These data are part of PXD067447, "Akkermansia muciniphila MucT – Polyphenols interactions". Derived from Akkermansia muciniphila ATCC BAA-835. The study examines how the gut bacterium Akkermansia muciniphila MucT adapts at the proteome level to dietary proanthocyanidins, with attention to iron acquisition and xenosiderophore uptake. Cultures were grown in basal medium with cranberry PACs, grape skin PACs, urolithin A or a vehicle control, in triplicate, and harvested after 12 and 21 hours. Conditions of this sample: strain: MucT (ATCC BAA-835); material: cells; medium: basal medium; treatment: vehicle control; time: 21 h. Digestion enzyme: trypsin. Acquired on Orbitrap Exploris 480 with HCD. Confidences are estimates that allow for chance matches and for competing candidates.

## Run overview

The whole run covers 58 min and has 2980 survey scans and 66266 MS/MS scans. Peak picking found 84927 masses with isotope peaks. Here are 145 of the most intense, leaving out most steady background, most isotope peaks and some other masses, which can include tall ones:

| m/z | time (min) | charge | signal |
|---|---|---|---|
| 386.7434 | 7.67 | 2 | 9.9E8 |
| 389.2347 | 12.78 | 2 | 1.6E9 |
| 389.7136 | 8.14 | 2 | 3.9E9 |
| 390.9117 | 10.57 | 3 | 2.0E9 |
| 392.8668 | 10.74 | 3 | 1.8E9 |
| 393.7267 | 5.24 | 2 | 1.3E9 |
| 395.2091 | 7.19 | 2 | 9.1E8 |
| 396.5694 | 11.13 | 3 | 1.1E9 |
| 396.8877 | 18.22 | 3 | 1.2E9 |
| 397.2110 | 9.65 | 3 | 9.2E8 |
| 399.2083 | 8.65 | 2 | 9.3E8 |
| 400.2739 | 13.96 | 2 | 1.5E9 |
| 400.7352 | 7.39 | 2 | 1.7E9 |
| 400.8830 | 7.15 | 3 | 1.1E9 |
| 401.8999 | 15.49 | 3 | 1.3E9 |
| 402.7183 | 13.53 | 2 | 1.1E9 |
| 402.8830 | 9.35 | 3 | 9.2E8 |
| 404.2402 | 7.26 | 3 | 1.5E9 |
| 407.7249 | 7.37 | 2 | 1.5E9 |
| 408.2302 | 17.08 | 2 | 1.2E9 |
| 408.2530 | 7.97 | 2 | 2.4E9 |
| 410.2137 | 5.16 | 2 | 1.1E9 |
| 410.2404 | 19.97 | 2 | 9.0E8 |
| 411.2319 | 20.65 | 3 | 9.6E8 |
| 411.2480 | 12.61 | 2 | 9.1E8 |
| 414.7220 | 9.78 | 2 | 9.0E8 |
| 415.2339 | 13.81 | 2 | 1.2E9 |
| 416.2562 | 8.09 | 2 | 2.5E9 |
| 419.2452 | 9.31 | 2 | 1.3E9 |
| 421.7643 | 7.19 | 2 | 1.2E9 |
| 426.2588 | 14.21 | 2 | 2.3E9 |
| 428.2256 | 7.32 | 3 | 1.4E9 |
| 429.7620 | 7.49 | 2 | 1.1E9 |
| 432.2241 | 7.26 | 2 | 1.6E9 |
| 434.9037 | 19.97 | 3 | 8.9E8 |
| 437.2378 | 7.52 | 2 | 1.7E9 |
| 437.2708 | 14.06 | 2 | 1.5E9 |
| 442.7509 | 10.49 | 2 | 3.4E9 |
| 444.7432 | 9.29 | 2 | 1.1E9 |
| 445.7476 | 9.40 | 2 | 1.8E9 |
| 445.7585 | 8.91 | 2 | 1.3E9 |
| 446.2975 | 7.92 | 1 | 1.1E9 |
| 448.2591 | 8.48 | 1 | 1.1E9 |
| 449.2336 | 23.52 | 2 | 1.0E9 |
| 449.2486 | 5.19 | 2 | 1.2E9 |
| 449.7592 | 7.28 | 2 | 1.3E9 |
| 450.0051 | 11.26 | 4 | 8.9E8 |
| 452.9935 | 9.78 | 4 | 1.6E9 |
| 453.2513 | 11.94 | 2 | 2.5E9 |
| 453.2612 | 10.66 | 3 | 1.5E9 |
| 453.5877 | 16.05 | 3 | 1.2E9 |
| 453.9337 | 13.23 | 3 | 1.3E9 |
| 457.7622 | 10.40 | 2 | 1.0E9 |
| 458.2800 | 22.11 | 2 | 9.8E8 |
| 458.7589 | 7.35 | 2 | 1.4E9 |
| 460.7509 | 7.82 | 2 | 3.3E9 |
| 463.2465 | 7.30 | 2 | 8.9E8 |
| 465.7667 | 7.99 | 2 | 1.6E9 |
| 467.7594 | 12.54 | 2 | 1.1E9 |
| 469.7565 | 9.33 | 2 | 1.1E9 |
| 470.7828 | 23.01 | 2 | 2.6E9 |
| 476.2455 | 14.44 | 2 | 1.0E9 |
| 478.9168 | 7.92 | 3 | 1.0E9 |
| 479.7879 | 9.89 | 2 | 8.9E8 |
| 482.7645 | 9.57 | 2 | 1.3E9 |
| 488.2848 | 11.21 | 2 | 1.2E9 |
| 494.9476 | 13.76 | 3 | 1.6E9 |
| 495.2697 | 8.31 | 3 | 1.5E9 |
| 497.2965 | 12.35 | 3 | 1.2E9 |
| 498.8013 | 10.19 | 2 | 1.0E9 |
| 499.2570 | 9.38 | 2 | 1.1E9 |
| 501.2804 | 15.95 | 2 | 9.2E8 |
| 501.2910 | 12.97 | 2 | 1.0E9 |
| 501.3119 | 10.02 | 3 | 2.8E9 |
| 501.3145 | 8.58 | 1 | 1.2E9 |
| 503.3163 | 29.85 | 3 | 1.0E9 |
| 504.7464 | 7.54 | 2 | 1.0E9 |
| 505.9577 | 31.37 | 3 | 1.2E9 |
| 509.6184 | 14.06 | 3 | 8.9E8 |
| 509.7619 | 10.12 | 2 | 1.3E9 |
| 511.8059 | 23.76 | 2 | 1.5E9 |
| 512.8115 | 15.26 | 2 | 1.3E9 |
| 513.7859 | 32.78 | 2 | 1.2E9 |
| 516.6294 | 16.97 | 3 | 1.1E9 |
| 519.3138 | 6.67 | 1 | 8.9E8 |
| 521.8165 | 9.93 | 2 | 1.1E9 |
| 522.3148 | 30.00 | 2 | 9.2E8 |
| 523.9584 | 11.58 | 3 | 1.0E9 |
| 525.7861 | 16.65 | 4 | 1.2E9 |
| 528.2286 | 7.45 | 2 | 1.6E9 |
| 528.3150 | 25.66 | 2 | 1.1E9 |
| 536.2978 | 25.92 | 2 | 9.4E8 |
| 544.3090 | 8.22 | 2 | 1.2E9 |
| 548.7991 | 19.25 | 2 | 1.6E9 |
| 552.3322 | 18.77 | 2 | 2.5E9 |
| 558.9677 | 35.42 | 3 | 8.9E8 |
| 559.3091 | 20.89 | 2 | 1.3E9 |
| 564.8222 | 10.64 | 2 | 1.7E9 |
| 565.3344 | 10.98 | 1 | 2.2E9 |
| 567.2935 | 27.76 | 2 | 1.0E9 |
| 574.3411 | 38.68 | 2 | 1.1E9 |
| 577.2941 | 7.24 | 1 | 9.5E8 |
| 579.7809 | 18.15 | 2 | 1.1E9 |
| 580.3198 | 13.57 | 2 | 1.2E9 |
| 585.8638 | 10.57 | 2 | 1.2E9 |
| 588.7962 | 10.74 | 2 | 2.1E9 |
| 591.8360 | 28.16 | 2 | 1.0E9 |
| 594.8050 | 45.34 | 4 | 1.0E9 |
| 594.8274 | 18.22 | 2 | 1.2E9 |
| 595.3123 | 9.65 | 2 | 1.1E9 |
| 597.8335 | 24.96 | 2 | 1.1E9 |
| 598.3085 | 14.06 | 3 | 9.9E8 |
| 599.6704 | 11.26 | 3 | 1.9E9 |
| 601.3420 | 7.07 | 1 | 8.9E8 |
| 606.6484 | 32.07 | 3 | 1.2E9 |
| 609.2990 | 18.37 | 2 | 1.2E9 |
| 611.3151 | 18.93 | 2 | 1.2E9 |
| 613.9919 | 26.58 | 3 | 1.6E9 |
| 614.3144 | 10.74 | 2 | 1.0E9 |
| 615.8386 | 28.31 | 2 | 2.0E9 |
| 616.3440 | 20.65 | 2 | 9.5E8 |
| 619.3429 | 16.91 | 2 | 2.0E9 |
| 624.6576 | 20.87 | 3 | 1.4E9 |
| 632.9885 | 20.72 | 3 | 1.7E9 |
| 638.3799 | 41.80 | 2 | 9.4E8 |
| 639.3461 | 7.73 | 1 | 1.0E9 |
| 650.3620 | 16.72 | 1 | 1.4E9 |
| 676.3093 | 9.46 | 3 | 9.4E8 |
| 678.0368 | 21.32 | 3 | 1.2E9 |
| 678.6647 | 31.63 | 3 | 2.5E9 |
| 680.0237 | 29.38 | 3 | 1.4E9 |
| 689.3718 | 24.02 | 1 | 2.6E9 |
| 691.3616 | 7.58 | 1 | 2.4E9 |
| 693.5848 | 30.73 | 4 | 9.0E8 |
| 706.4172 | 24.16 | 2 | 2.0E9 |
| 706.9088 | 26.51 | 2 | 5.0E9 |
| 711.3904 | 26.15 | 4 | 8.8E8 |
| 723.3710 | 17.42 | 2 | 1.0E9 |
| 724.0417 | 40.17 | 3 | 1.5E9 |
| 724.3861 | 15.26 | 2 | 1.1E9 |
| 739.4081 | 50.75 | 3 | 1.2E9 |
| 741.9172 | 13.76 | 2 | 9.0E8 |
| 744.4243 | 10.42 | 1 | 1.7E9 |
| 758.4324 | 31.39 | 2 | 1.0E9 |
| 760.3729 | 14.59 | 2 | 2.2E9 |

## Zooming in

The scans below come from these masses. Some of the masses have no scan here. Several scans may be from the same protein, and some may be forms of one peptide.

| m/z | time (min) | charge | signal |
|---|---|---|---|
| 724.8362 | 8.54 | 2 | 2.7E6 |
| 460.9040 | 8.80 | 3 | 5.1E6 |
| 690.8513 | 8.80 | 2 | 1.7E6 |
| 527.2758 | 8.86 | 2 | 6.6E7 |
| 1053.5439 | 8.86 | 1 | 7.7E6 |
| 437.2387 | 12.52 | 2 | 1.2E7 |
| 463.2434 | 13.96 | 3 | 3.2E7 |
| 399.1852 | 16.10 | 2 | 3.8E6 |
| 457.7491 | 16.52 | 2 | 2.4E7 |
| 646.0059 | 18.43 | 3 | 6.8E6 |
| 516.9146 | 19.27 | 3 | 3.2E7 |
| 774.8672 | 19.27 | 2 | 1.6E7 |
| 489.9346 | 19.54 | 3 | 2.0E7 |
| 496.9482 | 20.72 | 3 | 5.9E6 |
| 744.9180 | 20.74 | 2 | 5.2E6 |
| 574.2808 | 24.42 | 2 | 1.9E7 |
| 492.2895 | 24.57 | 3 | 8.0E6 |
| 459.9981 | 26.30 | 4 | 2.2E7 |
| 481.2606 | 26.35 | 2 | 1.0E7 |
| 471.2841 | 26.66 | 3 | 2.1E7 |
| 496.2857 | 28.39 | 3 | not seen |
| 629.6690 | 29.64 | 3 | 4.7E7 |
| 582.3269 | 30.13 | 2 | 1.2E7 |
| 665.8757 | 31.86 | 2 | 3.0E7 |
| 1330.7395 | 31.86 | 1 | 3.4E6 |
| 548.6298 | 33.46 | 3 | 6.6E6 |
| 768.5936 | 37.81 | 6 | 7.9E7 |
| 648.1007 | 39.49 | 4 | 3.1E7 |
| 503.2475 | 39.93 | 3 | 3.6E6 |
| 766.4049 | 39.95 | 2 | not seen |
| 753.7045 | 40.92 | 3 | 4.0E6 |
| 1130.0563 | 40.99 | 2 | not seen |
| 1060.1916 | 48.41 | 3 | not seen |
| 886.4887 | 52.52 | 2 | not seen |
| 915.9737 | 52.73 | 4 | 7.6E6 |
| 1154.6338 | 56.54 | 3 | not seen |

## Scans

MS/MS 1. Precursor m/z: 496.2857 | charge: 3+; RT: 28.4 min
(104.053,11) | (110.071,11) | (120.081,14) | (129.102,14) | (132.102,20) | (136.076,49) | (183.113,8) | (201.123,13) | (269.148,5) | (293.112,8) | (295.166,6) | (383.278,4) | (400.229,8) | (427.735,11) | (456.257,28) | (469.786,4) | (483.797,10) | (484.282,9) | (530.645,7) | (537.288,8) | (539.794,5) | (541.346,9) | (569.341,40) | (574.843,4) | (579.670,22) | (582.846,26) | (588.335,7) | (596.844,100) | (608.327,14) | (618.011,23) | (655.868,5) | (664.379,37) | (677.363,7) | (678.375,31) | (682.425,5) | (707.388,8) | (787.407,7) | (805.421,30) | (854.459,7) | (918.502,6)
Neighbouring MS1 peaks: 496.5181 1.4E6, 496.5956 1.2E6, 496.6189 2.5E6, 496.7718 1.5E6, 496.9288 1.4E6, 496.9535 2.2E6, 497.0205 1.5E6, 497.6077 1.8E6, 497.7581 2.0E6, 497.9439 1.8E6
Candidate: RVAELLQRPEYL
Reliability: secure
Protein: Dihydrolipoamide acetyltransferase component of pyruvate dehydrogenase complex (Amuc_0885, B2UQI3)
Marked peaks:
596.844 b(10)^2+
136.076 immonium Y
569.341 b(5)
678.375 b(11)^2+
805.421 y(6)
456.257 b(4)
132.102 y(1)
120.081 b(2)-NH3^2+
483.797 b(8)^2+
541.346 a(5)
293.112 internal EY
677.363 y(5)
588.335 b(10)-NH3^2+
787.407 y(6)-H2O
295.166 y(2)
918.502 y(7)
682.425 b(6)

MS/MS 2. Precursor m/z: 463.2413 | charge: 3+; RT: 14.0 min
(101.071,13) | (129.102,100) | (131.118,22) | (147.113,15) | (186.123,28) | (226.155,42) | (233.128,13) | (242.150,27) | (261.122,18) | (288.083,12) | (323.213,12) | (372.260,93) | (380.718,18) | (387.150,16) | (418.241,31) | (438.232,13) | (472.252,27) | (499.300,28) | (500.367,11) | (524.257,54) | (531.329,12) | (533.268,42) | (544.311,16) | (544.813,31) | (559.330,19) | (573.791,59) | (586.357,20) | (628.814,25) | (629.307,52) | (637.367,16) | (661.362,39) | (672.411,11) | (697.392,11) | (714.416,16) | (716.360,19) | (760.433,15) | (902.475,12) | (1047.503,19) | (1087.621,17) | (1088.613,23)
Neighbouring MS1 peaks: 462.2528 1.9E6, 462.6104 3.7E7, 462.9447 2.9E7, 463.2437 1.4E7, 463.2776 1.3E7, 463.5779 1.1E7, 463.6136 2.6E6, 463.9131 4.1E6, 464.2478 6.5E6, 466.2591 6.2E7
Candidate: IQVGDDVKDGSVR
Reliability: probable
Protein: F0F1-type ATP synthase delta subunit-like protein (Amuc_0509, B2UNX7)
Marked peaks:
573.791 y(11)^2+
524.257 y(10)^2+
629.307 y(12)-NH3^2+
533.268 y(5)
661.362 y(6)
418.241 y(4)
242.150 b(2)
628.814 y(12)-H2O^2+
1047.503 y(10)
380.718 y(7)^2+
387.150 internal VGDD
760.433 y(7)
101.071 immonium Q
438.232 y(8)^2+
288.083 internal GDD
Probably co-isolated: IGKPYIQVDPKK [z=3] - y(1) 147.113, y(3) 372.260, y(5) 586.357, b(6) 672.411, y(6) 714.416, y(9) 1087.621

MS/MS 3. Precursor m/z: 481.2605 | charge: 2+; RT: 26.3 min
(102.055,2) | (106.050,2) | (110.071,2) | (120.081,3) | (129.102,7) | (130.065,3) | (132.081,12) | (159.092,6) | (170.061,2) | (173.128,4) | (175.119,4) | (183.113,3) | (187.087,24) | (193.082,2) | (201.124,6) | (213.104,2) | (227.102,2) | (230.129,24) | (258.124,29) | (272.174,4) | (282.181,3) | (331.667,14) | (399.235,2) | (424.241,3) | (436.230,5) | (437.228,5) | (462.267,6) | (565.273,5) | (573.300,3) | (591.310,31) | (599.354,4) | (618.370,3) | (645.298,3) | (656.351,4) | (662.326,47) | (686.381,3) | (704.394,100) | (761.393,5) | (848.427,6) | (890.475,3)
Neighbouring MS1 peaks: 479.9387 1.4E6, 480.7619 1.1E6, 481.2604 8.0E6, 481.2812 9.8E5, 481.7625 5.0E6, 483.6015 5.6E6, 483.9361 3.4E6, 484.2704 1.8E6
Candidate: AWIERLSS
Reliability: secure
Protein: Transposase IS200-like domain-containing protein (Amuc_2050, B2UP89)
Marked peaks:
704.394 y(6)
591.310 y(5)
258.124 b(2)
230.129 a(2)
159.092 immonium W
462.267 y(4)
437.228 y(7)-NH3^2+
656.351 b(5)
890.475 y(7)
686.381 y(6)-H2O
573.300 y(5)-H2O
399.235 internal IER
106.050 y(1)
193.082 y(2)
102.055 immonium E
Probably co-isolated: LSVPEFNR [z=2] - y(1) 175.119, b(2) 201.124, y(3) 436.230, y(4) 565.273, y(5) 662.326, y(6) 761.393, y(7) 848.427

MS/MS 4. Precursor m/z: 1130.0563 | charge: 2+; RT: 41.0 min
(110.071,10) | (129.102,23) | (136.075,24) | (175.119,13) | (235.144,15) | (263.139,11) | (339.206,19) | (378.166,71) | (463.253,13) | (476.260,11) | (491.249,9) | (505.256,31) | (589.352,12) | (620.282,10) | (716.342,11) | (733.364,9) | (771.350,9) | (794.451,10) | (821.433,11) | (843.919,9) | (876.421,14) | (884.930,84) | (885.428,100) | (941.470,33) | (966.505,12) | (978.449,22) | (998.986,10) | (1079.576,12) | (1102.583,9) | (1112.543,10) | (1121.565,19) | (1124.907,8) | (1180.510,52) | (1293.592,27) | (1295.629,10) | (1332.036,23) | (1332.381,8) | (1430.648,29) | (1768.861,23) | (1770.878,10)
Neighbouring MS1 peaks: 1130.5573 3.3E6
Candidate: YVDIPLQHISDNMLDAMQR
Reliability: secure
Protein: Ribosomal protein uS12 methylthiotransferase RimO (rimO, B2ULZ9)
Marked peaks:
885.428 y(15)^2+ isotope
884.930 y(15)^2+
378.166 b(3)
1180.510 y(10)
941.470 y(16)^2+
505.256 y(4)
1430.648 y(12)
1293.592 y(11)
136.075 immonium Y
1768.861 y(15)
978.449 y(8)
339.206 internal PLQ
235.144 a(2)
876.421 y(15)-NH3^2+
175.119 y(1)
463.253 a(4)
966.505 b(8)
476.260 internal PLQH
263.139 b(2)
716.342 y(6)-NH3
620.282 y(5)
110.071 immonium H
998.986 y(17)^2+
733.364 y(6)
491.249 b(4)
771.350 y(13)-NH3^2+

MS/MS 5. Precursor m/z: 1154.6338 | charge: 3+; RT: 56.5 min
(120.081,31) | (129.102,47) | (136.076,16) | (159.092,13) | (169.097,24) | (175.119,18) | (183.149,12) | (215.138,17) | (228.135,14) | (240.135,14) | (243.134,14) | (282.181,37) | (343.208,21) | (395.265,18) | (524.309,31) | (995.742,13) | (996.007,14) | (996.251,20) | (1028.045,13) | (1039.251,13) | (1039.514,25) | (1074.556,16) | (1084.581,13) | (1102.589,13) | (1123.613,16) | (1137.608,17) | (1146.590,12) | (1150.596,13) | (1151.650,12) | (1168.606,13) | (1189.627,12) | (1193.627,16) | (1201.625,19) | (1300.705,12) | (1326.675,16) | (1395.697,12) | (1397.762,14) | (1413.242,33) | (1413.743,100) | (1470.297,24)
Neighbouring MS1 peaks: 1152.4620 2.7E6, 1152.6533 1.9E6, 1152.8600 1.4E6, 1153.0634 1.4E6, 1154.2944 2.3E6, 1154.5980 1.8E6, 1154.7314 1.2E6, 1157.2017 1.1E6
Candidate: ELPALLPEVDAFIGPDQITKLPEIITQVMDR
Reliability: uncertain
Protein: Ribosomal protein uS12 methylthiotransferase RimO (rimO, B2ULZ9), if the peptide is right
Marked peaks:
1413.743 y(25)^2+ isotope
282.181 internal LPA
1413.242 y(25)^2+
524.309 b(5)
120.081 immonium F
1201.625 y(10)
395.265 internal LPAL
175.119 y(1)
215.138 a(2)
243.134 b(2)
1300.705 b(24)^2+

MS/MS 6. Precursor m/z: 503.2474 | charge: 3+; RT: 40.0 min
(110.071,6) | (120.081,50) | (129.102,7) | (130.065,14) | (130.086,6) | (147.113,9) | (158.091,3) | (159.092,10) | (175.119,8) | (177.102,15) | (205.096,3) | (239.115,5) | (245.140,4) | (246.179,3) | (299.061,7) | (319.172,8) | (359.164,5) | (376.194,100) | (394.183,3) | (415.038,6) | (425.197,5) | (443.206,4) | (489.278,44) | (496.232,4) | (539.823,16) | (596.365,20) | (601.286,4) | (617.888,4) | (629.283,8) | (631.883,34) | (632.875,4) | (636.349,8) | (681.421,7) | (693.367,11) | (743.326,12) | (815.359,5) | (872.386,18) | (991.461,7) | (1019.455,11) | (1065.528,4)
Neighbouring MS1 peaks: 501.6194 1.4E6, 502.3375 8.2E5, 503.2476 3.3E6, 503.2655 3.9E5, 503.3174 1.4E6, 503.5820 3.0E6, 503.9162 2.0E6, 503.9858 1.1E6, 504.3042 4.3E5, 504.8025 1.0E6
Candidate: GFTHWWGFLGGSR
Reliability: secure
Protein: Sulfatase (Amuc_1182, B2URC2)
Marked peaks:
376.194 y(4)
120.081 immonium F
489.278 y(5)
872.386 b(7)
177.102 a(2)
1019.455 b(8)
693.367 y(7)
159.092 immonium W
319.172 y(3)
636.349 y(6)
629.283 b(5)
175.119 y(1)
991.461 a(8)
110.071 immonium H
239.115 internal TH
359.164 y(4)-NH3
815.359 b(6)
425.197 b(4)-H2O
1065.528 y(9)
601.286 a(5)
443.206 b(4)
245.140 y(5)^2+
205.096 b(2)
158.091 y(1)-NH3

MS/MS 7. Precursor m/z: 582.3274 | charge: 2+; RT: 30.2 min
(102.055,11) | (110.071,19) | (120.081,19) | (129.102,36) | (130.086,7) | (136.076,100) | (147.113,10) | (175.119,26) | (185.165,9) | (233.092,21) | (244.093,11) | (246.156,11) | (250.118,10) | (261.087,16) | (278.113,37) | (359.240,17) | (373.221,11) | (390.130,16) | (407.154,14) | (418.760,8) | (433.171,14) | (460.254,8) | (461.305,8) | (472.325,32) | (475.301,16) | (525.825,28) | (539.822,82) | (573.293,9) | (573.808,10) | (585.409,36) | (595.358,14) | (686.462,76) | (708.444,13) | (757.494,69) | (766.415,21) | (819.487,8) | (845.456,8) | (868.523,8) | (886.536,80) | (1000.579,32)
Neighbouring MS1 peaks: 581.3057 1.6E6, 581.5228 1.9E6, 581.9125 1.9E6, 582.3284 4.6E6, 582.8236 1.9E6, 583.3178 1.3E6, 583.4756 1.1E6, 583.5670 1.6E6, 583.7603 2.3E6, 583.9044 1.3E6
Candidate: YNEATLLLAR
Reliability: secure
Protein: Ribosomal protein uS12 methylthiotransferase RimO (rimO, B2ULZ9)
Marked peaks:
136.076 immonium Y
886.536 y(8)
686.462 y(6)
757.494 y(7)
278.113 b(2)
585.409 y(5)
472.325 y(4)
1000.579 y(9)
175.119 y(1)
359.240 y(3)
390.130 b(3)-NH3
261.087 b(2)-NH3
407.154 b(3)
102.055 immonium E
244.093 internal NE
246.156 y(2)
573.808 p-NH3^2+
250.118 a(2)
868.523 y(8)-H2O

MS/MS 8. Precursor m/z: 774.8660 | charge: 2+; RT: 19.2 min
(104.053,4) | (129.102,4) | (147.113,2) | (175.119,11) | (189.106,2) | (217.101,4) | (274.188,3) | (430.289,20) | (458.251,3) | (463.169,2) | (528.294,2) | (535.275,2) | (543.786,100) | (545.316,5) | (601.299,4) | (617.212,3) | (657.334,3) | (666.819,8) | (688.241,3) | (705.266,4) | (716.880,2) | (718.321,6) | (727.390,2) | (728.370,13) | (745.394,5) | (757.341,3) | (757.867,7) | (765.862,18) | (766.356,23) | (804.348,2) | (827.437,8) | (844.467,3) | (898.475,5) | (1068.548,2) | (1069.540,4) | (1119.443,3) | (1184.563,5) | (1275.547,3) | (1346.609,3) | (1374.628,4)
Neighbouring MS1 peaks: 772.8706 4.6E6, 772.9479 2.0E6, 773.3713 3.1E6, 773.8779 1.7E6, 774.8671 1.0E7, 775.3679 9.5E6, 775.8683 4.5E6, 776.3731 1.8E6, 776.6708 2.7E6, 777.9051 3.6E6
Candidate: LCMDGNAVAEDRVR
Reliability: secure
Protein: F0F1-type ATP synthase delta subunit-like protein (Amuc_0509, B2UNX7)
Marked peaks:
543.786 y(10)^2+
766.356 p-NH3^2+
430.289 y(3)
765.862 p-H2O^2+
728.370 y(6)-NH3
175.119 y(1)
666.819 y(12)^2+
827.437 y(7)-NH3
718.321 y(13)^2+
745.394 y(6)
545.316 y(4)
898.475 y(8)-NH3
1184.563 y(11)-NH3
1069.540 y(10)-NH3
705.266 b(7)
217.101 b(2)
1374.628 b(13)
104.053 immonium M
601.299 y(11)^2+
688.241 b(7)-NH3
657.334 y(5)-NH3
844.467 y(7)
458.251 y(8)^2+
617.212 b(6)-NH3
1275.547 b(12)
274.188 y(2)
1119.443 b(11)
528.294 y(4)-NH3
535.275 y(10)-NH3^2+
463.169 b(4)
189.106 a(2)
1068.548 y(10)-H2O
804.348 b(8)
727.390 y(6)-H2O

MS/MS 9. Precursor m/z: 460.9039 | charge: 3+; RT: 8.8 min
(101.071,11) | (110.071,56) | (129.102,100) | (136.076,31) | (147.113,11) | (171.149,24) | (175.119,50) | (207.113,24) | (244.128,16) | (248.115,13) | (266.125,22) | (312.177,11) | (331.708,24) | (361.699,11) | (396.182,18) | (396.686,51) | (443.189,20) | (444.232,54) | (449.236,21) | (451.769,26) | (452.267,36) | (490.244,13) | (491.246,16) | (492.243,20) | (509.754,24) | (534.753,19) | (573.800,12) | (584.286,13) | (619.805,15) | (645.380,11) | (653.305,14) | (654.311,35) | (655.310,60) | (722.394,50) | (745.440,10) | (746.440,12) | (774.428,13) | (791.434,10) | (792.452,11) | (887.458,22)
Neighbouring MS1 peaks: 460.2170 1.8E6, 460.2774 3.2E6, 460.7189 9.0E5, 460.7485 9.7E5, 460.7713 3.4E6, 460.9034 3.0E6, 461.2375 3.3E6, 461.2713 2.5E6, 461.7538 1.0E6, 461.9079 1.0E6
Candidate: AYKMPNQVHHR
Reliability: secure
Protein: Ribosomal protein uS12 methylthiotransferase RimO (rimO, B2ULZ9)
Marked peaks:
110.071 immonium H
444.232 y(7)^2+
175.119 y(1)
136.076 immonium Y
509.754 y(8)^2+
207.113 a(2)
887.458 y(7)
449.236 y(3)
573.800 y(9)^2+
312.177 y(2)
101.071 immonium Q

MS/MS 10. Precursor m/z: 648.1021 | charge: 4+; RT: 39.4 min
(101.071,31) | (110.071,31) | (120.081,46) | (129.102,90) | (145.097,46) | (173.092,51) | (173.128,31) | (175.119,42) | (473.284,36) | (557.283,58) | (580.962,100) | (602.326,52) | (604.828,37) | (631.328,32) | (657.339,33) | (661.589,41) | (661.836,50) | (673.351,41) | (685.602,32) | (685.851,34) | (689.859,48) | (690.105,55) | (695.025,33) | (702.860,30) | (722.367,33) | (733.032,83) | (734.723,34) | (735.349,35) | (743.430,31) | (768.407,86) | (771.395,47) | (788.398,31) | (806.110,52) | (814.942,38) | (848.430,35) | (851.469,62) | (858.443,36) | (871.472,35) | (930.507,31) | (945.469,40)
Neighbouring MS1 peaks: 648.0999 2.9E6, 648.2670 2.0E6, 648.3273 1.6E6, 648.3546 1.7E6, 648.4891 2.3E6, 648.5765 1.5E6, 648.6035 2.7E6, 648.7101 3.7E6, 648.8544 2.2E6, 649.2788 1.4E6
Candidate: RYNEATLLLARLASETGQEQIGR
Reliability: probable
Protein: Ribosomal protein uS12 methylthiotransferase RimO (rimO, B2ULZ9)
Marked peaks:
851.469 b(15)^2+
602.326 y(5)
175.119 y(1)
814.942 y(15)^2+
473.284 y(4)
871.472 y(16)^2+
735.349 b(6)
848.430 b(7)
930.507 b(17)^2+
743.430 b(13)^2+
101.071 immonium Q

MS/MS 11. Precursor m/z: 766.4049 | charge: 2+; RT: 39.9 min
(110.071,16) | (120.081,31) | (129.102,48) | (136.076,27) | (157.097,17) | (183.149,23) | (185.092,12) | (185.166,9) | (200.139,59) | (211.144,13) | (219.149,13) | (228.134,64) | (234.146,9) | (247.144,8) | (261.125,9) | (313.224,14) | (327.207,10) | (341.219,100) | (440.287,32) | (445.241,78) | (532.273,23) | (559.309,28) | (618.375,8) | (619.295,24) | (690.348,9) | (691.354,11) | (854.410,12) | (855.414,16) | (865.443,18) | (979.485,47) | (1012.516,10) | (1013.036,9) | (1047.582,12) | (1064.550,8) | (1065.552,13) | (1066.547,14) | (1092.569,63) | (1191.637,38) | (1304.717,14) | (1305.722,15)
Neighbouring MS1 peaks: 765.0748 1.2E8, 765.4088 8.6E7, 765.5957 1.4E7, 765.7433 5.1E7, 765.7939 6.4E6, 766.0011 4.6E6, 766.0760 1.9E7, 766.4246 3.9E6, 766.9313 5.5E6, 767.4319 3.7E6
Candidate: none found

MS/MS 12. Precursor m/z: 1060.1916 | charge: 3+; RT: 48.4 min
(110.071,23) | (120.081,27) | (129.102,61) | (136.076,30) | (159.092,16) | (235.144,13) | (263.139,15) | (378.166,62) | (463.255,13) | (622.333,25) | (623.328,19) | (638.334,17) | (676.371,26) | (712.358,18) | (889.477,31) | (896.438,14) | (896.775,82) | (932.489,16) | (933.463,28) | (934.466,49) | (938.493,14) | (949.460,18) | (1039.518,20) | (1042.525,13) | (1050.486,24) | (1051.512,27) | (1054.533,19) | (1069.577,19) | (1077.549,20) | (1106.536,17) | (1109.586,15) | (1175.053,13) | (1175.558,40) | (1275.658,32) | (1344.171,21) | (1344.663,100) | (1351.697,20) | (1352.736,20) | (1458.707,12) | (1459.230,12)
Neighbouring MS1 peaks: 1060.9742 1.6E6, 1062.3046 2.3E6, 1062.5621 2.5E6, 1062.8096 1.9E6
Against scan 4, this peptide measures about 919.45 Da heavier. Shared peaks include that scan's b(2) and b(3). Moved by the same mass, divided by the ion's charge: scan 4's y(15)^2+ to 1344.663 (y(23)^2+ here), y(17)^2+ to 1458.707 (y(25)^2+ here).
Candidate: YVDIPLQHISDN(+0.98)MLDAMQRVTDGNYIR
Reliability: favoured
Lower-ranked matches: YVDIPLQHISDNMLDAMQRVTDGNYIR selected as M+1, outside chance
Protein: Ribosomal protein uS12 methylthiotransferase RimO (rimO, B2ULZ9), if the peptide is right
Marked peaks (best match):
1344.663 y(23)^2+
378.166 b(3)
934.466 y(24)^3+
1175.558 y(20)^2+
136.076 immonium Y
622.333 y(5)
1050.486 y(18)^2+
110.071 immonium H
712.358 y(12)^2+
949.460 y(16)^2+
263.139 b(2)
235.144 a(2)
1458.707 y(25)^2+

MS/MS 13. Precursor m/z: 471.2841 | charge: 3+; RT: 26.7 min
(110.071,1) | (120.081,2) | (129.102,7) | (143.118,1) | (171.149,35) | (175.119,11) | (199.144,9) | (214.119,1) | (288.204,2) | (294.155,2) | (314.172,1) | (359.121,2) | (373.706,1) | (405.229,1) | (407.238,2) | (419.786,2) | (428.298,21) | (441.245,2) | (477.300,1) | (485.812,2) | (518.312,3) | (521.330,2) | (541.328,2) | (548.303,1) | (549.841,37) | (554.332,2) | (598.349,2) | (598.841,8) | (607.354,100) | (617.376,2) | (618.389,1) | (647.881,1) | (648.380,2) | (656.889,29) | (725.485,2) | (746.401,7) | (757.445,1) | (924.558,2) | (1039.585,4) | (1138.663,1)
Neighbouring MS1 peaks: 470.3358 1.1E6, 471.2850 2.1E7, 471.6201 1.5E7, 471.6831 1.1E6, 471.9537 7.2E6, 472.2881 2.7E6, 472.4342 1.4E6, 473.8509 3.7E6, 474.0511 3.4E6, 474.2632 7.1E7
Candidate: VVDGADIGRLLKR
Reliability: secure
Protein: Dihydrolipoamide acetyltransferase component of pyruvate dehydrogenase complex (Amuc_0885, B2UQI3)
Marked peaks:
607.354 y(11)^2+
549.841 y(10)^2+
171.149 a(2)
656.889 y(12)^2+
428.298 y(7)^2+
175.119 y(1)
199.144 b(2)
598.841 y(11)-NH3^2+
541.328 y(10)-NH3^2+
648.380 y(12)-NH3^2+
419.786 y(7)-NH3^2+
598.349 y(11)-H2O^2+
485.812 y(8)^2+
725.485 y(6)-NH3
521.330 y(9)^2+
359.121 internal DGAD
647.881 y(12)-H2O^2+
477.300 y(8)-NH3^2+
314.172 b(3)
Probably co-isolated: AAAINIIPTTTGAAK [z=3] - b(3) 214.119, b(5) 441.245, y(6) 548.303, b(6) 554.332, y(8) 746.401

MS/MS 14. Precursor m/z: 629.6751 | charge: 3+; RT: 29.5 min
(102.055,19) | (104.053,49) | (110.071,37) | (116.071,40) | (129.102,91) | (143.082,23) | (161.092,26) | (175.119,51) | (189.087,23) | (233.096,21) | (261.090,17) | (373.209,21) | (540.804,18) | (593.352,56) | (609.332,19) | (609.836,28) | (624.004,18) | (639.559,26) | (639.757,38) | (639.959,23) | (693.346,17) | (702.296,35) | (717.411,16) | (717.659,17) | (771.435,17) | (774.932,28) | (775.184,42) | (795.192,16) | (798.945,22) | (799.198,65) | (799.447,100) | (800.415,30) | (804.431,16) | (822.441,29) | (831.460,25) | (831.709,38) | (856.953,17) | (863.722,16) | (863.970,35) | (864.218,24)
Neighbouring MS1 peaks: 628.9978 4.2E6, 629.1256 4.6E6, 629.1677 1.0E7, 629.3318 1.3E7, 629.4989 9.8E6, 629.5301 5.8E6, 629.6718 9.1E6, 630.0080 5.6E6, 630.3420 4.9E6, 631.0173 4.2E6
Candidate: SRSQQDVVREAETLIR
Reliability: probable
Protein: Ribosomal protein uS12 methylthiotransferase RimO (rimO, B2ULZ9)
Marked peaks:
593.352 y(10)^2+
175.119 y(1)
800.415 b(14)^2+
822.441 y(14)^2+
831.460 y(7)
102.055 immonium E
624.004 p-NH3^3+
693.346 b(12)^2+
856.953 b(15)^2+

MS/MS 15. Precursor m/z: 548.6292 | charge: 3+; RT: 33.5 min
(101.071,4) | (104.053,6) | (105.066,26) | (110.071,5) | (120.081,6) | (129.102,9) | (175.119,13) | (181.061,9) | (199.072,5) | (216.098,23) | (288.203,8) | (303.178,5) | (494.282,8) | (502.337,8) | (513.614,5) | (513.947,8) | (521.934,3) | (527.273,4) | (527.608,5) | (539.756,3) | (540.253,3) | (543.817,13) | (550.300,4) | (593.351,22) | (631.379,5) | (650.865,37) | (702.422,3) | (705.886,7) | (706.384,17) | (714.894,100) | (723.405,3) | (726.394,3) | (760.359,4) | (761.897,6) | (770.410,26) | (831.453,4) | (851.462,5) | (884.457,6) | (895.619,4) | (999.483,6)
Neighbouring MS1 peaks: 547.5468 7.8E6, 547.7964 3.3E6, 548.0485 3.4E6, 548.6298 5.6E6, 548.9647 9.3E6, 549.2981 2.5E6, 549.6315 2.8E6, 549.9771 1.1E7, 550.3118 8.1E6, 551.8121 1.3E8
Compared with scan 14, the neutral mass is about 243.14 Da lighter. Shared peaks include that scan's y(1), y(7) and y(10)^2+.
Candidate: SQQDVVREAETLIR
Reliability: secure
Protein: Ribosomal protein uS12 methylthiotransferase RimO (rimO, B2ULZ9)
Marked peaks:
714.894 y(12)^2+
650.865 y(11)^2+
770.410 y(13)-NH3^2+
216.098 b(2)
593.351 y(10)^2+
706.384 y(12)-NH3^2+
543.817 y(9)^2+
175.119 y(1)
494.282 y(8)^2+
288.203 y(2)
502.337 y(4)
705.886 y(12)-H2O^2+
631.379 y(5)
199.072 b(2)-NH3
101.071 immonium Q
831.453 y(7)

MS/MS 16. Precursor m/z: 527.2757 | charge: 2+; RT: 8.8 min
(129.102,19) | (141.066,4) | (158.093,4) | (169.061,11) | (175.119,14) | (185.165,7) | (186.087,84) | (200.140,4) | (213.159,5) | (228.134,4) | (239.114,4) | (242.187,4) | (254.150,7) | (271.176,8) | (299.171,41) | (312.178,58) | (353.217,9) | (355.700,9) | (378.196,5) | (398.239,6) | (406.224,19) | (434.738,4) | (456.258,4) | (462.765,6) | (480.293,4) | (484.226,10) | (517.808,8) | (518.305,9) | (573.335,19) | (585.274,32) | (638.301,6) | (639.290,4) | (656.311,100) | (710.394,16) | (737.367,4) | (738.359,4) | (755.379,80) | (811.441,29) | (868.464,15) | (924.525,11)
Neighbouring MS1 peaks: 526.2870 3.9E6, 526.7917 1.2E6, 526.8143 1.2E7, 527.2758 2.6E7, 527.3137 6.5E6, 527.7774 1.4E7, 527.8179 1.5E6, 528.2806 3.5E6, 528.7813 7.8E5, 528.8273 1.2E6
Candidate: ANIVATGDHR
Reliability: secure
Protein: Dihydrolipoamide acetyltransferase component of pyruvate dehydrogenase complex (Amuc_0885, B2UQI3)
Marked peaks:
656.311 y(6)
186.087 b(2)
755.379 y(7)
312.178 y(2)
299.171 b(3)
585.274 y(5)
868.464 y(8)
175.119 y(1)
169.061 b(2)-NH3
484.226 y(4)
271.176 a(3)
185.165 internal IV-CO
398.239 b(4)
638.301 y(6)-H2O
378.196 y(7)^2+
213.159 internal IV
738.359 y(7)-NH3
639.290 y(6)-NH3
158.093 a(2)
228.134 internal NI
434.738 y(8)^2+
737.367 y(7)-H2O
200.140 internal NI-CO
Probably co-isolated: KLTHGELVR [z=2] - b(2) 242.187, b(4) 480.293, y(5) 573.335, y(6) 710.394, y(7) 811.441, y(8) 924.525

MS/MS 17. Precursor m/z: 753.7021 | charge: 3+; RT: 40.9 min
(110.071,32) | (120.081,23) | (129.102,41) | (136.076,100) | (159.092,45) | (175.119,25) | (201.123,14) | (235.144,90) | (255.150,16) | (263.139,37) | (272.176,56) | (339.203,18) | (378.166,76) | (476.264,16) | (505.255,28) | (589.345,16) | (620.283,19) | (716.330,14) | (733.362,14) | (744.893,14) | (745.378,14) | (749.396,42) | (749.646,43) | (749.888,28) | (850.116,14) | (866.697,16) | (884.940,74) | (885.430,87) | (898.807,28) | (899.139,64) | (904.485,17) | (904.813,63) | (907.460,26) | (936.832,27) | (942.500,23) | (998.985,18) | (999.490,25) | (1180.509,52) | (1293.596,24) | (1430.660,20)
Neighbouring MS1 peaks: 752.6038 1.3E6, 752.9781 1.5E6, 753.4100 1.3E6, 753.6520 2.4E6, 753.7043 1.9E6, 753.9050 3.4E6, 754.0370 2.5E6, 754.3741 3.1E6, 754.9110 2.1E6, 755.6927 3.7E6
Same neutral mass as scan 4, at another charge and at about the same time. Shared peaks include scan 4's y(1), y(4), y(5), y(6), y(10), y(11), y(12) and y(17)^2+.
Candidate: YVDIPLQHISDNMLDAMQR
Reliability: secure
Protein: Ribosomal protein uS12 methylthiotransferase RimO (rimO, B2ULZ9)
Marked peaks:
136.076 immonium Y
235.144 a(2)
378.166 b(3)
1180.509 y(10)
263.139 b(2)
110.071 immonium H
505.255 y(4)
175.119 y(1)
999.490 y(17)^2+ isotope
1293.596 y(11)
1430.660 y(12)
620.283 y(5)
998.985 y(17)^2+
339.203 internal PLQ
589.345 internal PLQHI
476.264 internal PLQH
201.123 internal IS
733.362 y(6)

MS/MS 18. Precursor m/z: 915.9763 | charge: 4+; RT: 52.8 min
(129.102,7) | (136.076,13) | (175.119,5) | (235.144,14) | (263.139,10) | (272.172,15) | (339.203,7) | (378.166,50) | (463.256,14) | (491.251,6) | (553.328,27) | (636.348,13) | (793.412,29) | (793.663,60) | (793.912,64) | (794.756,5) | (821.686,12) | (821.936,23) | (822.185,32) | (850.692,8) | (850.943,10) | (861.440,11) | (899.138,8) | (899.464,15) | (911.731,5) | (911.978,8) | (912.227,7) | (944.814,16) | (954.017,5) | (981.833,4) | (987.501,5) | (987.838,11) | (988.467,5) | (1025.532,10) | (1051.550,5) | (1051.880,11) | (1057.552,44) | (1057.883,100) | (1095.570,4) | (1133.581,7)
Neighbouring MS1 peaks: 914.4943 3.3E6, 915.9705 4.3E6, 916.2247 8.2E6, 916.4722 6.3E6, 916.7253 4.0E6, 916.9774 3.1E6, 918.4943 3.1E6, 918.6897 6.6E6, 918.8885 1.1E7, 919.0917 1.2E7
Compared with scan 4, this peptide measures about 1401.78 Da heavier. Shared peaks include scan 4's b(2), b(3), b(4) and y(1).
Candidate: YVDIPLQHISDNMLDAMQRVTDGNYIRTLLR
Reliability: probable
Protein: Ribosomal protein uS12 methylthiotransferase RimO (rimO, B2ULZ9)
Marked peaks:
1057.883 y(27)^3+ isotope
378.166 b(3)
1057.552 y(27)^3+
822.185 y(28)^4+ 2nd isotope
553.328 y(9)^2+
821.936 y(28)^4+ isotope
944.814 y(24)^3+
463.256 a(4)
235.144 a(2)
136.076 immonium Y
636.348 y(16)^3+
821.686 y(28)^4+
987.838 y(25)^3+ isotope
861.440 y(22)^3+
263.139 b(2)
339.203 internal PLQ
491.251 b(4)
987.501 y(25)^3+
954.017 y(16)^2+
175.119 y(1)

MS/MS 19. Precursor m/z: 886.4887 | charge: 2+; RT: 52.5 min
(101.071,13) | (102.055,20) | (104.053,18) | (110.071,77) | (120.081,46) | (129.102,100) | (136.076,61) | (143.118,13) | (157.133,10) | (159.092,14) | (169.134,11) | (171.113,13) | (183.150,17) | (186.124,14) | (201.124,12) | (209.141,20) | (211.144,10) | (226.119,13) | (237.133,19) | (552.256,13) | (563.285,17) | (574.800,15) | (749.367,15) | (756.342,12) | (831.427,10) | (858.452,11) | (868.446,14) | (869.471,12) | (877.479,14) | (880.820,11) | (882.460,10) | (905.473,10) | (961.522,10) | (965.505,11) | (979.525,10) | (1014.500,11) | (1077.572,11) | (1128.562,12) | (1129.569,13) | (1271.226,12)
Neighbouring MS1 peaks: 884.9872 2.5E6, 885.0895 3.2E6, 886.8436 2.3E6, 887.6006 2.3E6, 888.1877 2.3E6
Candidate: not identified

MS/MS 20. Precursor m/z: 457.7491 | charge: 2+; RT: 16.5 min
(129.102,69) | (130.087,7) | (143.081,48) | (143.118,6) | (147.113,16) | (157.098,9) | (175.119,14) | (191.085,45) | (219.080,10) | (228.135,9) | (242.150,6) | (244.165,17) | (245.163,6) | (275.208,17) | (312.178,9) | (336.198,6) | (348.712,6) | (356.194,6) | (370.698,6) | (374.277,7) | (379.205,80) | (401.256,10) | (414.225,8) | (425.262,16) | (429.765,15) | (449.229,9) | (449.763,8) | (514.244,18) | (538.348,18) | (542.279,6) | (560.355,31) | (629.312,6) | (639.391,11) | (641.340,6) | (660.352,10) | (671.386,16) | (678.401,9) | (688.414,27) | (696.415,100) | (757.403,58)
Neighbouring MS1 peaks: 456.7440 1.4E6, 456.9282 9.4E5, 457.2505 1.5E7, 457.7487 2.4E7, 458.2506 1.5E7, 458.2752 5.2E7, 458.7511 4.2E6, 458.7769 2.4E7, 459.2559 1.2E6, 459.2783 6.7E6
Candidate: SMGTLLHR
Reliability: secure
Protein: Transposase IS200-like domain-containing protein (Amuc_2050, B2UP89)
Marked peaks:
696.415 y(6)
191.085 a(2)
538.348 y(4)
425.262 y(3)
175.119 y(1)
639.391 y(5)
219.080 b(2)
312.178 y(2)
678.401 y(6)-H2O
449.229 p-NH3^2+
348.712 y(6)^2+
Probably co-isolated: GGLQWVKK [z=2] - y(1) 147.113, b(3) 228.135, y(2) 275.208, b(4) 356.194, y(3) 374.277, y(4) 560.355, b(6) 641.340, y(5) 688.414

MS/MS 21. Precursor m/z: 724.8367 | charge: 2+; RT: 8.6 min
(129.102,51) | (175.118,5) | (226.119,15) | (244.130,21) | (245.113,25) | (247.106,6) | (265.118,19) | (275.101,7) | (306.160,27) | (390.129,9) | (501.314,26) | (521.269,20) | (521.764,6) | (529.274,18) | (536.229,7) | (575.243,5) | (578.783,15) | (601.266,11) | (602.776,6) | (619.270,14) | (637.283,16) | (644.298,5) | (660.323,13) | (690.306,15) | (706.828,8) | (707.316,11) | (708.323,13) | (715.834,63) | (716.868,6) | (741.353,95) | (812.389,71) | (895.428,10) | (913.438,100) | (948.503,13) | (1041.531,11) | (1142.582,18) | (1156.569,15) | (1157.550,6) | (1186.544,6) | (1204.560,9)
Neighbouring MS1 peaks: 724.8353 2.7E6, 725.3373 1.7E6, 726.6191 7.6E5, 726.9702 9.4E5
Candidate: EYDKTAPDRQPE
Reliability: secure
Protein: Sulfatase (Amuc_1182, B2URC2)
Marked peaks:
913.438 y(8)
741.353 y(6)
812.389 y(7)
715.834 p-H2O^2+
245.113 y(2)
244.130 internal DK
521.269 y(9)^2+
265.118 a(2)
529.274 y(4)
637.283 b(5)
226.119 internal QP
690.306 b(6)-H2O
578.783 y(10)^2+
1156.569 y(10)
619.270 b(5)-H2O
708.323 b(6)
660.323 y(11)^2+
1041.531 y(9)
895.428 y(8)-H2O
390.129 b(3)-H2O
1204.560 b(10)
536.229 b(4)
275.101 b(2)-H2O
1186.544 b(10)-H2O
602.776 b(10)^2+
644.298 y(5)

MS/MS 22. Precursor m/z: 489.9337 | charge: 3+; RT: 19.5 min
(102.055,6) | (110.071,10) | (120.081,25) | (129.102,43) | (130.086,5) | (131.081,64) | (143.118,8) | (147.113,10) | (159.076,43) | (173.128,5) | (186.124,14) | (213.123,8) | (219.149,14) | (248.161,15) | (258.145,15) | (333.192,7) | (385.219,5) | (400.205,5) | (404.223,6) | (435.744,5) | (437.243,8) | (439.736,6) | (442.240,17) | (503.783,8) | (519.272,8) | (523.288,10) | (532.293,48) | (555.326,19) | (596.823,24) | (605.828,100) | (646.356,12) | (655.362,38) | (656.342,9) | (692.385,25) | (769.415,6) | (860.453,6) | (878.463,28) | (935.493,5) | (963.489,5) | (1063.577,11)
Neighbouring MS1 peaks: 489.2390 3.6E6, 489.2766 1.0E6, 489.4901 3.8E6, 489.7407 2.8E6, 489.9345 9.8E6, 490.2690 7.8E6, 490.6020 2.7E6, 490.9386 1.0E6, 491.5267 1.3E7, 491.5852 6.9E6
Candidate: SAVFGKWHLGHTK
Reliability: secure
Protein: Sulfatase (Amuc_1182, B2URC2)
Marked peaks:
605.828 y(10)^2+
131.081 a(2)
532.293 y(9)^2+
129.102 y(1)-H2O
159.076 b(2)
655.362 y(11)^2+
878.463 y(7)
120.081 immonium F
692.385 y(6)
596.823 y(10)-H2O^2+
555.326 y(5)
442.240 y(4)
258.145 b(3)
248.161 y(2)
186.124 internal GK
646.356 y(11)-H2O^2+
1063.577 y(9)
523.288 y(9)-H2O^2+
110.071 immonium H
147.113 y(1)
437.243 y(11)^3+
503.783 y(8)^2+
519.272 internal FGKW
333.192 internal FGK
860.453 y(7)-H2O
439.736 y(7)^2+
404.223 y(10)^3+
130.086 y(1)-NH3
385.219 y(3)

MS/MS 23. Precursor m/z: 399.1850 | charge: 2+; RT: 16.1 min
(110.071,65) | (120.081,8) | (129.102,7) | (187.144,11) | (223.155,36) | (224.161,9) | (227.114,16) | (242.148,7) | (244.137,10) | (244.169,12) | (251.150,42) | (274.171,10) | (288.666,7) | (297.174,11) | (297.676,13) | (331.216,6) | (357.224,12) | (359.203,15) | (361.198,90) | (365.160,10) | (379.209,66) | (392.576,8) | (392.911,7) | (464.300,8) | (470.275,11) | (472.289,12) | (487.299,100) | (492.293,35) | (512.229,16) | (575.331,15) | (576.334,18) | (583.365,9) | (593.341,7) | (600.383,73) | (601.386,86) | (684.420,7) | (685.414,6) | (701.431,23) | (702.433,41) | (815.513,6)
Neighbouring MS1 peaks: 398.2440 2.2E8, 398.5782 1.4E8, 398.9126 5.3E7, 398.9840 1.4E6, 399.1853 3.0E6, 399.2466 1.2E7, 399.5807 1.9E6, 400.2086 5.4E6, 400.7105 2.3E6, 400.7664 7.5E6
Candidate: EGVFCSR
Reliability: probable
Protein: Sulfatase (Amuc_1182, B2URC2)
Marked peaks:
512.229 y(4)
365.160 y(3)
244.137 y(2)-H2O
120.081 immonium F
Probably co-isolated: HIQLTLSRPK [z=3] - b(2) 251.150, b(3) 379.209, y(4) 487.299, b(4) 492.293, b(5) 593.341, y(5) 600.383, y(6) 701.431

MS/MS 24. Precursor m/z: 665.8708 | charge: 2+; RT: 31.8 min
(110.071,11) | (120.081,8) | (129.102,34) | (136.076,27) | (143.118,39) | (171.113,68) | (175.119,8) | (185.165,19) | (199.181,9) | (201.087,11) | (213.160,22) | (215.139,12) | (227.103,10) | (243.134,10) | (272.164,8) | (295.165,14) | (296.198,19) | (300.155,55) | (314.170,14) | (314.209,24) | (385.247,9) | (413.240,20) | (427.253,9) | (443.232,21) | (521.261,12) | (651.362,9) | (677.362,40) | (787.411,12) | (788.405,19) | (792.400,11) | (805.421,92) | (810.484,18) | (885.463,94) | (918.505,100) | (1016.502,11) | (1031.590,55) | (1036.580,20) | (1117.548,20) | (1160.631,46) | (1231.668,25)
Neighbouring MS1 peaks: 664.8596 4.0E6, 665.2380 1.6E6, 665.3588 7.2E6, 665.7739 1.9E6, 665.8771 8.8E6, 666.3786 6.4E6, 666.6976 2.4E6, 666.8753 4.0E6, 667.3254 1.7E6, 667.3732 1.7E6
Against scan 1, this peptide measures about 156.11 Da lighter. Shared peaks include scan 1's y(2), y(5), y(6) and y(7). Moved by the same mass: scan 1's b(4) to 300.155 (b(3) here), b(5) to 413.240 (b(4) here).
Candidate: VAELLQRPEYL
Reliability: secure
Protein: Dihydrolipoamide acetyltransferase component of pyruvate dehydrogenase complex (Amuc_0885, B2UQI3)
Marked peaks:
918.505 y(7)
805.421 y(6)
171.113 b(2)
1031.590 y(8)
300.155 b(3)
1160.631 y(9)
677.362 y(5)
143.118 a(2)
136.076 immonium Y
1231.668 y(10)
413.240 b(4)
1036.580 b(9)
810.484 b(7)
314.170 internal AEL
295.165 y(2)
521.261 y(4)
787.411 y(6)-H2O
215.139 internal EL-CO
201.087 internal AE
227.103 internal PE
243.134 internal EL
385.247 a(4)
427.253 internal AELL

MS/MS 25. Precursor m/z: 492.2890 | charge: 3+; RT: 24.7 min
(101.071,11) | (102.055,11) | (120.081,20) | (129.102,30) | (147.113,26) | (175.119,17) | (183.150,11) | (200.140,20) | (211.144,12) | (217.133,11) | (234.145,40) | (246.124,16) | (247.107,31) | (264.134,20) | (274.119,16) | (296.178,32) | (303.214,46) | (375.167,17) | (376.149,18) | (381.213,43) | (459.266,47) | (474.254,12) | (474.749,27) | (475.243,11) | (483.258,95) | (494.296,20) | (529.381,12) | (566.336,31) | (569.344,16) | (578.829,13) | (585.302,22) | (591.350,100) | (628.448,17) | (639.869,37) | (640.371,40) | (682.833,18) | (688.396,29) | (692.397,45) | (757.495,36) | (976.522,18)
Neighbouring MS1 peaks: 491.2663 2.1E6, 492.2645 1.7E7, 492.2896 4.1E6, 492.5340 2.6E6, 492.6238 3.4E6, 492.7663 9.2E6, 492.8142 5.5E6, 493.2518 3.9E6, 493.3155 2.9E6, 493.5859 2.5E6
Candidate: VPFIIRYPADKR
Reliability: probable
Protein: Sulfatase (Amuc_1182, B2URC2)
Marked peaks:
459.266 y(11)^3+
303.214 y(2)
640.371 y(10)^2+ isotope
639.869 y(10)^2+
566.336 y(9)^2+
688.396 y(11)^2+
120.081 immonium F
175.119 y(1)
Probably co-isolated: QYTPLFSK [z=2] - y(1) 147.113, y(2) 234.145, y(3) 381.213, y(4) 494.296, y(5) 591.350, y(6) 692.397

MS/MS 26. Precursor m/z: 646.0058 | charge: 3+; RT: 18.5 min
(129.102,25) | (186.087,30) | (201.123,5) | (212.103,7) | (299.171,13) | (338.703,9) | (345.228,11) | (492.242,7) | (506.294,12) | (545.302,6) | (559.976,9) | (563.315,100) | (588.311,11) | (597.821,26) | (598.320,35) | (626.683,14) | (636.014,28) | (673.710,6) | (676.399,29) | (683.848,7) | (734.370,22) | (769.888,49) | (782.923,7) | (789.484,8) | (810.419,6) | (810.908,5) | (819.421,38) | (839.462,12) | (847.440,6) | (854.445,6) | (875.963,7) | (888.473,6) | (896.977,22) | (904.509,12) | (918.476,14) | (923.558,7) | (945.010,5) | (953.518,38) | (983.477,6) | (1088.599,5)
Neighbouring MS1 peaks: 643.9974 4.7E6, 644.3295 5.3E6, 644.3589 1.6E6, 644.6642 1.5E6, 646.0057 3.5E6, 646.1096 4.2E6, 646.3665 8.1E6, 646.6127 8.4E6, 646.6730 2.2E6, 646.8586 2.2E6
Compared with scan 16, this peptide measures about 882.46 Da heavier. Recurring here: scan 16's b(2) and b(3). Moved by the same mass, divided by the ion's charge: scan 16's y(7)^2+ to 819.421 (y(16)^2+ here), y(8)^2+ to 875.963 (y(17)^2+ here).
Candidate: ANIVATGDHRVVDGADIGR
Reliability: probable
Protein: Dihydrolipoamide acetyltransferase component of pyruvate dehydrogenase complex (Amuc_0885, B2UQI3)
Marked peaks:
769.888 y(15)^2+
819.421 y(16)^2+
598.320 y(11)^2+ isotope
186.087 b(2)
597.821 y(11)^2+
734.370 y(14)^2+
299.171 b(3)
345.228 y(3)
588.311 y(6)
683.848 y(13)^2+
875.963 y(17)^2+
810.419 y(16)-H2O^2+
810.908 y(16)-NH3^2+

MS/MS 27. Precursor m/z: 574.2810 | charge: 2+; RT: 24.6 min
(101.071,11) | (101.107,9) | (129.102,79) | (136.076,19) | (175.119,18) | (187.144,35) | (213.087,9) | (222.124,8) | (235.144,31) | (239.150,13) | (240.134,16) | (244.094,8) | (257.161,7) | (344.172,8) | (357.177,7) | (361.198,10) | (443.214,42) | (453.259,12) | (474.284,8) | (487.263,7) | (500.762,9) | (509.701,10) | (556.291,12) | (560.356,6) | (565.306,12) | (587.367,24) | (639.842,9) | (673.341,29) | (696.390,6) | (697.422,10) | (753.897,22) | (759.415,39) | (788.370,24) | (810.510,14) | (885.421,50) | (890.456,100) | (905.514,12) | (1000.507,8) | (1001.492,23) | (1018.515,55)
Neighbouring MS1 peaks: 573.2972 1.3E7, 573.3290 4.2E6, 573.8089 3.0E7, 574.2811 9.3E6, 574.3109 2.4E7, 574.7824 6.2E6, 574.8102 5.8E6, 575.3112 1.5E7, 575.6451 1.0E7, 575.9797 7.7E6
Candidate: YVPDWNTPR
Reliability: secure
Protein: Ribosomal protein uS12 methylthiotransferase RimO (rimO, B2ULZ9)
Marked peaks:
885.421 y(7)
443.214 y(7)^2+
235.144 a(2)
673.341 y(5)
788.370 y(6)
136.076 immonium Y
175.119 y(1)
487.263 y(4)
Probably co-isolated: KQMGDIIWR [z=2] - b(2) 257.161, y(2) 361.198, y(3) 474.284, y(4) 587.367, y(6) 759.415, y(7) 890.456, y(8) 1018.515

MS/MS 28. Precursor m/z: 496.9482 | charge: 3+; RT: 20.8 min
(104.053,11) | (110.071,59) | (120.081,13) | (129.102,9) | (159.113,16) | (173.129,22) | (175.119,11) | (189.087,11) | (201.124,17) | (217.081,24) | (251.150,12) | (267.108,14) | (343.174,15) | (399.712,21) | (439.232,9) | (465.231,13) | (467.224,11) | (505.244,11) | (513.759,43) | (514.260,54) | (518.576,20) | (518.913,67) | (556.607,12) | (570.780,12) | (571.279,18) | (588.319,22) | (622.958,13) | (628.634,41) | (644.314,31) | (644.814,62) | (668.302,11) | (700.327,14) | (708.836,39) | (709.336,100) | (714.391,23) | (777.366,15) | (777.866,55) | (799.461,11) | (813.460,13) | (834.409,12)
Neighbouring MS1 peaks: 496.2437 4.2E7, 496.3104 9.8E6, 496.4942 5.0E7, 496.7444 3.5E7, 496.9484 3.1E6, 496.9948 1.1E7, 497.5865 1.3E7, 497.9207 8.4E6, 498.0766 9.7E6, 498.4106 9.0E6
Candidate: SLLPAGHVGPGTVQR
Reliability: probable
Protein: Transposase IS200-like domain-containing protein (Amuc_2050, B2UP89)
Marked peaks:
110.071 immonium H
714.391 y(7)
588.319 y(12)^2+
173.129 a(2)
201.124 b(2)
813.460 y(8)
175.119 y(1)

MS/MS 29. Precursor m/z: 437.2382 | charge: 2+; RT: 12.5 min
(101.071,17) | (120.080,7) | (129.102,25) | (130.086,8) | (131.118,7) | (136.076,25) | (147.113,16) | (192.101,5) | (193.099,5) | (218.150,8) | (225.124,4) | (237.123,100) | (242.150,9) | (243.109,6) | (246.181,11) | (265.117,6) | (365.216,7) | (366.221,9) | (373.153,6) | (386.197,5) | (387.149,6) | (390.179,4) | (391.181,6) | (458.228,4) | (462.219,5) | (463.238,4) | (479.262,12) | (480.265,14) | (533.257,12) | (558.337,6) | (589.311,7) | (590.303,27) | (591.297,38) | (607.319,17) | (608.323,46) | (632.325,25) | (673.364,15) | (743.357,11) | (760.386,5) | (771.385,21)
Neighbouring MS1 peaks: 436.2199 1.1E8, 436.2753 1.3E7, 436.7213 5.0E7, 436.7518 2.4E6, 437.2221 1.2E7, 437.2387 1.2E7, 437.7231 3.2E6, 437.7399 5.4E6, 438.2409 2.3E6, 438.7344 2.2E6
Candidate: IQVGDDVK
Reliability: secure
Protein: F0F1-type ATP synthase delta subunit-like protein (Amuc_0509, B2UNX7)
Marked peaks:
129.102 y(1)-H2O
632.325 y(6)
101.071 immonium Q
147.113 y(1)
533.257 y(5)
246.181 y(2)
743.357 y(7)-NH3
242.150 b(2)
130.086 y(1)-NH3
760.386 y(7)
225.124 b(2)-NH3
458.228 y(4)-H2O

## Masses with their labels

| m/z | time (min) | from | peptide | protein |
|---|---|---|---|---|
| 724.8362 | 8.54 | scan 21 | EYDKTAPDRQPE | Sulfatase (B2URC2) |
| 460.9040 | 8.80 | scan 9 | AYKMPNQVHHR | rimO |
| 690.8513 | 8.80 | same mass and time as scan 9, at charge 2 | AYKMPNQVHHR | rimO |
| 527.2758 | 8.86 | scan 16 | ANIVATGDHR | Dihydrolipoamide acetyltransferase component of pyruvate dehydrogenase complex (B2UQI3) |
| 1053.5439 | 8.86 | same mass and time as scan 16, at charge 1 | ANIVATGDHR | Dihydrolipoamide acetyltransferase component of pyruvate dehydrogenase complex (B2UQI3) |
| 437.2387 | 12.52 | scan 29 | IQVGDDVK | F0F1-type ATP synthase delta subunit-like protein (B2UNX7) |
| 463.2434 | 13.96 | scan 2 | IQVGDDVKDGSVR | F0F1-type ATP synthase delta subunit-like protein (B2UNX7) |
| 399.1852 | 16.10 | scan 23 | EGVFCSR | Sulfatase (B2URC2) |
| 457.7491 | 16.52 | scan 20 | SMGTLLHR | Transposase IS200-like domain-containing protein (B2UP89) |
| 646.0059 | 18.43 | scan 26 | ANIVATGDHRVVDGADIGR | Dihydrolipoamide acetyltransferase component of pyruvate dehydrogenase complex (B2UQI3) |
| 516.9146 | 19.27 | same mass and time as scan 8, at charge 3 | LCMDGNAVAEDRVR | F0F1-type ATP synthase delta subunit-like protein (B2UNX7) |
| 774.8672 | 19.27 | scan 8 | LCMDGNAVAEDRVR | F0F1-type ATP synthase delta subunit-like protein (B2UNX7) |
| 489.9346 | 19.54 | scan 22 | SAVFGKWHLGHTK | Sulfatase (B2URC2) |
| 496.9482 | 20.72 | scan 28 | SLLPAGHVGPGTVQR | Transposase IS200-like domain-containing protein (B2UP89) |
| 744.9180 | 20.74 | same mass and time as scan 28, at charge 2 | SLLPAGHVGPGTVQR | Transposase IS200-like domain-containing protein (B2UP89) |
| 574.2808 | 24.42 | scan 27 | YVPDWNTPR | rimO |
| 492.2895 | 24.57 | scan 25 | VPFIIRYPADKR | Sulfatase (B2URC2) |
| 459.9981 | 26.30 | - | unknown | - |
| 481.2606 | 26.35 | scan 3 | AWIERLSS | Transposase IS200-like domain-containing protein (B2UP89) |
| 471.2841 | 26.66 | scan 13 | VVDGADIGRLLKR | Dihydrolipoamide acetyltransferase component of pyruvate dehydrogenase complex (B2UQI3) |
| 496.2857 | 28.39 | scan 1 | RVAELLQRPEYL | Dihydrolipoamide acetyltransferase component of pyruvate dehydrogenase complex (B2UQI3) |
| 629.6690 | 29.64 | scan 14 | SRSQQDVVREAETLIR | rimO |
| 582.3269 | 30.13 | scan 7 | YNEATLLLAR | rimO |
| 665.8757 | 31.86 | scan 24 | VAELLQRPEYL | Dihydrolipoamide acetyltransferase component of pyruvate dehydrogenase complex (B2UQI3) |
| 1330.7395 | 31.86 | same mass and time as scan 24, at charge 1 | VAELLQRPEYL | Dihydrolipoamide acetyltransferase component of pyruvate dehydrogenase complex (B2UQI3) |
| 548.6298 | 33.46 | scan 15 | SQQDVVREAETLIR | rimO |
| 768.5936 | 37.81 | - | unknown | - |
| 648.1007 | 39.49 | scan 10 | RYNEATLLLARLASETGQEQIGR | rimO |
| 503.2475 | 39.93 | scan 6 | GFTHWWGFLGGSR | Sulfatase (B2URC2) |
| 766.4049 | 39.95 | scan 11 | unknown | - |
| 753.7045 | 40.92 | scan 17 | YVDIPLQHISDNMLDAMQR | rimO |
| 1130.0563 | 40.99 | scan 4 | YVDIPLQHISDNMLDAMQR | rimO |
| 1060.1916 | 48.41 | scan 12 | YVDIPLQHISDN(+0.98)MLDAMQRVTDGNYIR (uncertain) | rimO, if the peptide is right |
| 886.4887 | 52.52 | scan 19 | unknown | - |
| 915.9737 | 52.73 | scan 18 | YVDIPLQHISDNMLDAMQRVTDGNYIRTLLR | rimO |
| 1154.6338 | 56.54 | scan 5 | ELPALLPEVDAFIGPDQITKLPEIITQVMDR (uncertain) | rimO, if the peptide is right |

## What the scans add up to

- Scans 1, 13, 16, 24 and 26: 5 peptides of Dihydrolipoamide acetyltransferase component of pyruvate dehydrogenase complex (Amuc_0885, B2UQI3). These scans cover residues 391-424 of its 424 residues.
- Scans 2, 8 and 29: 3 peptides of F0F1-type ATP synthase delta subunit-like protein (Amuc_0509, B2UNX7). These scans cover residues 17-30 and 108-120 of its 135 residues.
- Scans 3, 20 and 28: 3 peptides of Transposase IS200-like domain-containing protein (Amuc_2050, B2UP89). These scans cover residues 198-212, 309-316 and 329-336 of its 336 residues.
- Scans 4, 7, 9, 10, 14, 15, 17, 18 and 27: 8 peptides of Ribosomal protein uS12 methylthiotransferase RimO (rimO, B2ULZ9). These scans cover residues 137-145, 180-195, 278-308, 363-373 and 378-400 of its 452 residues. Scans 5 and 12 may belong here too.
- Scans 6, 21, 22, 23 and 25: 5 peptides of Sulfatase (Amuc_1182, B2URC2). These scans cover residues 63-69, 131-143, 151-163, 311-322 and 454-465 of its 465 residues.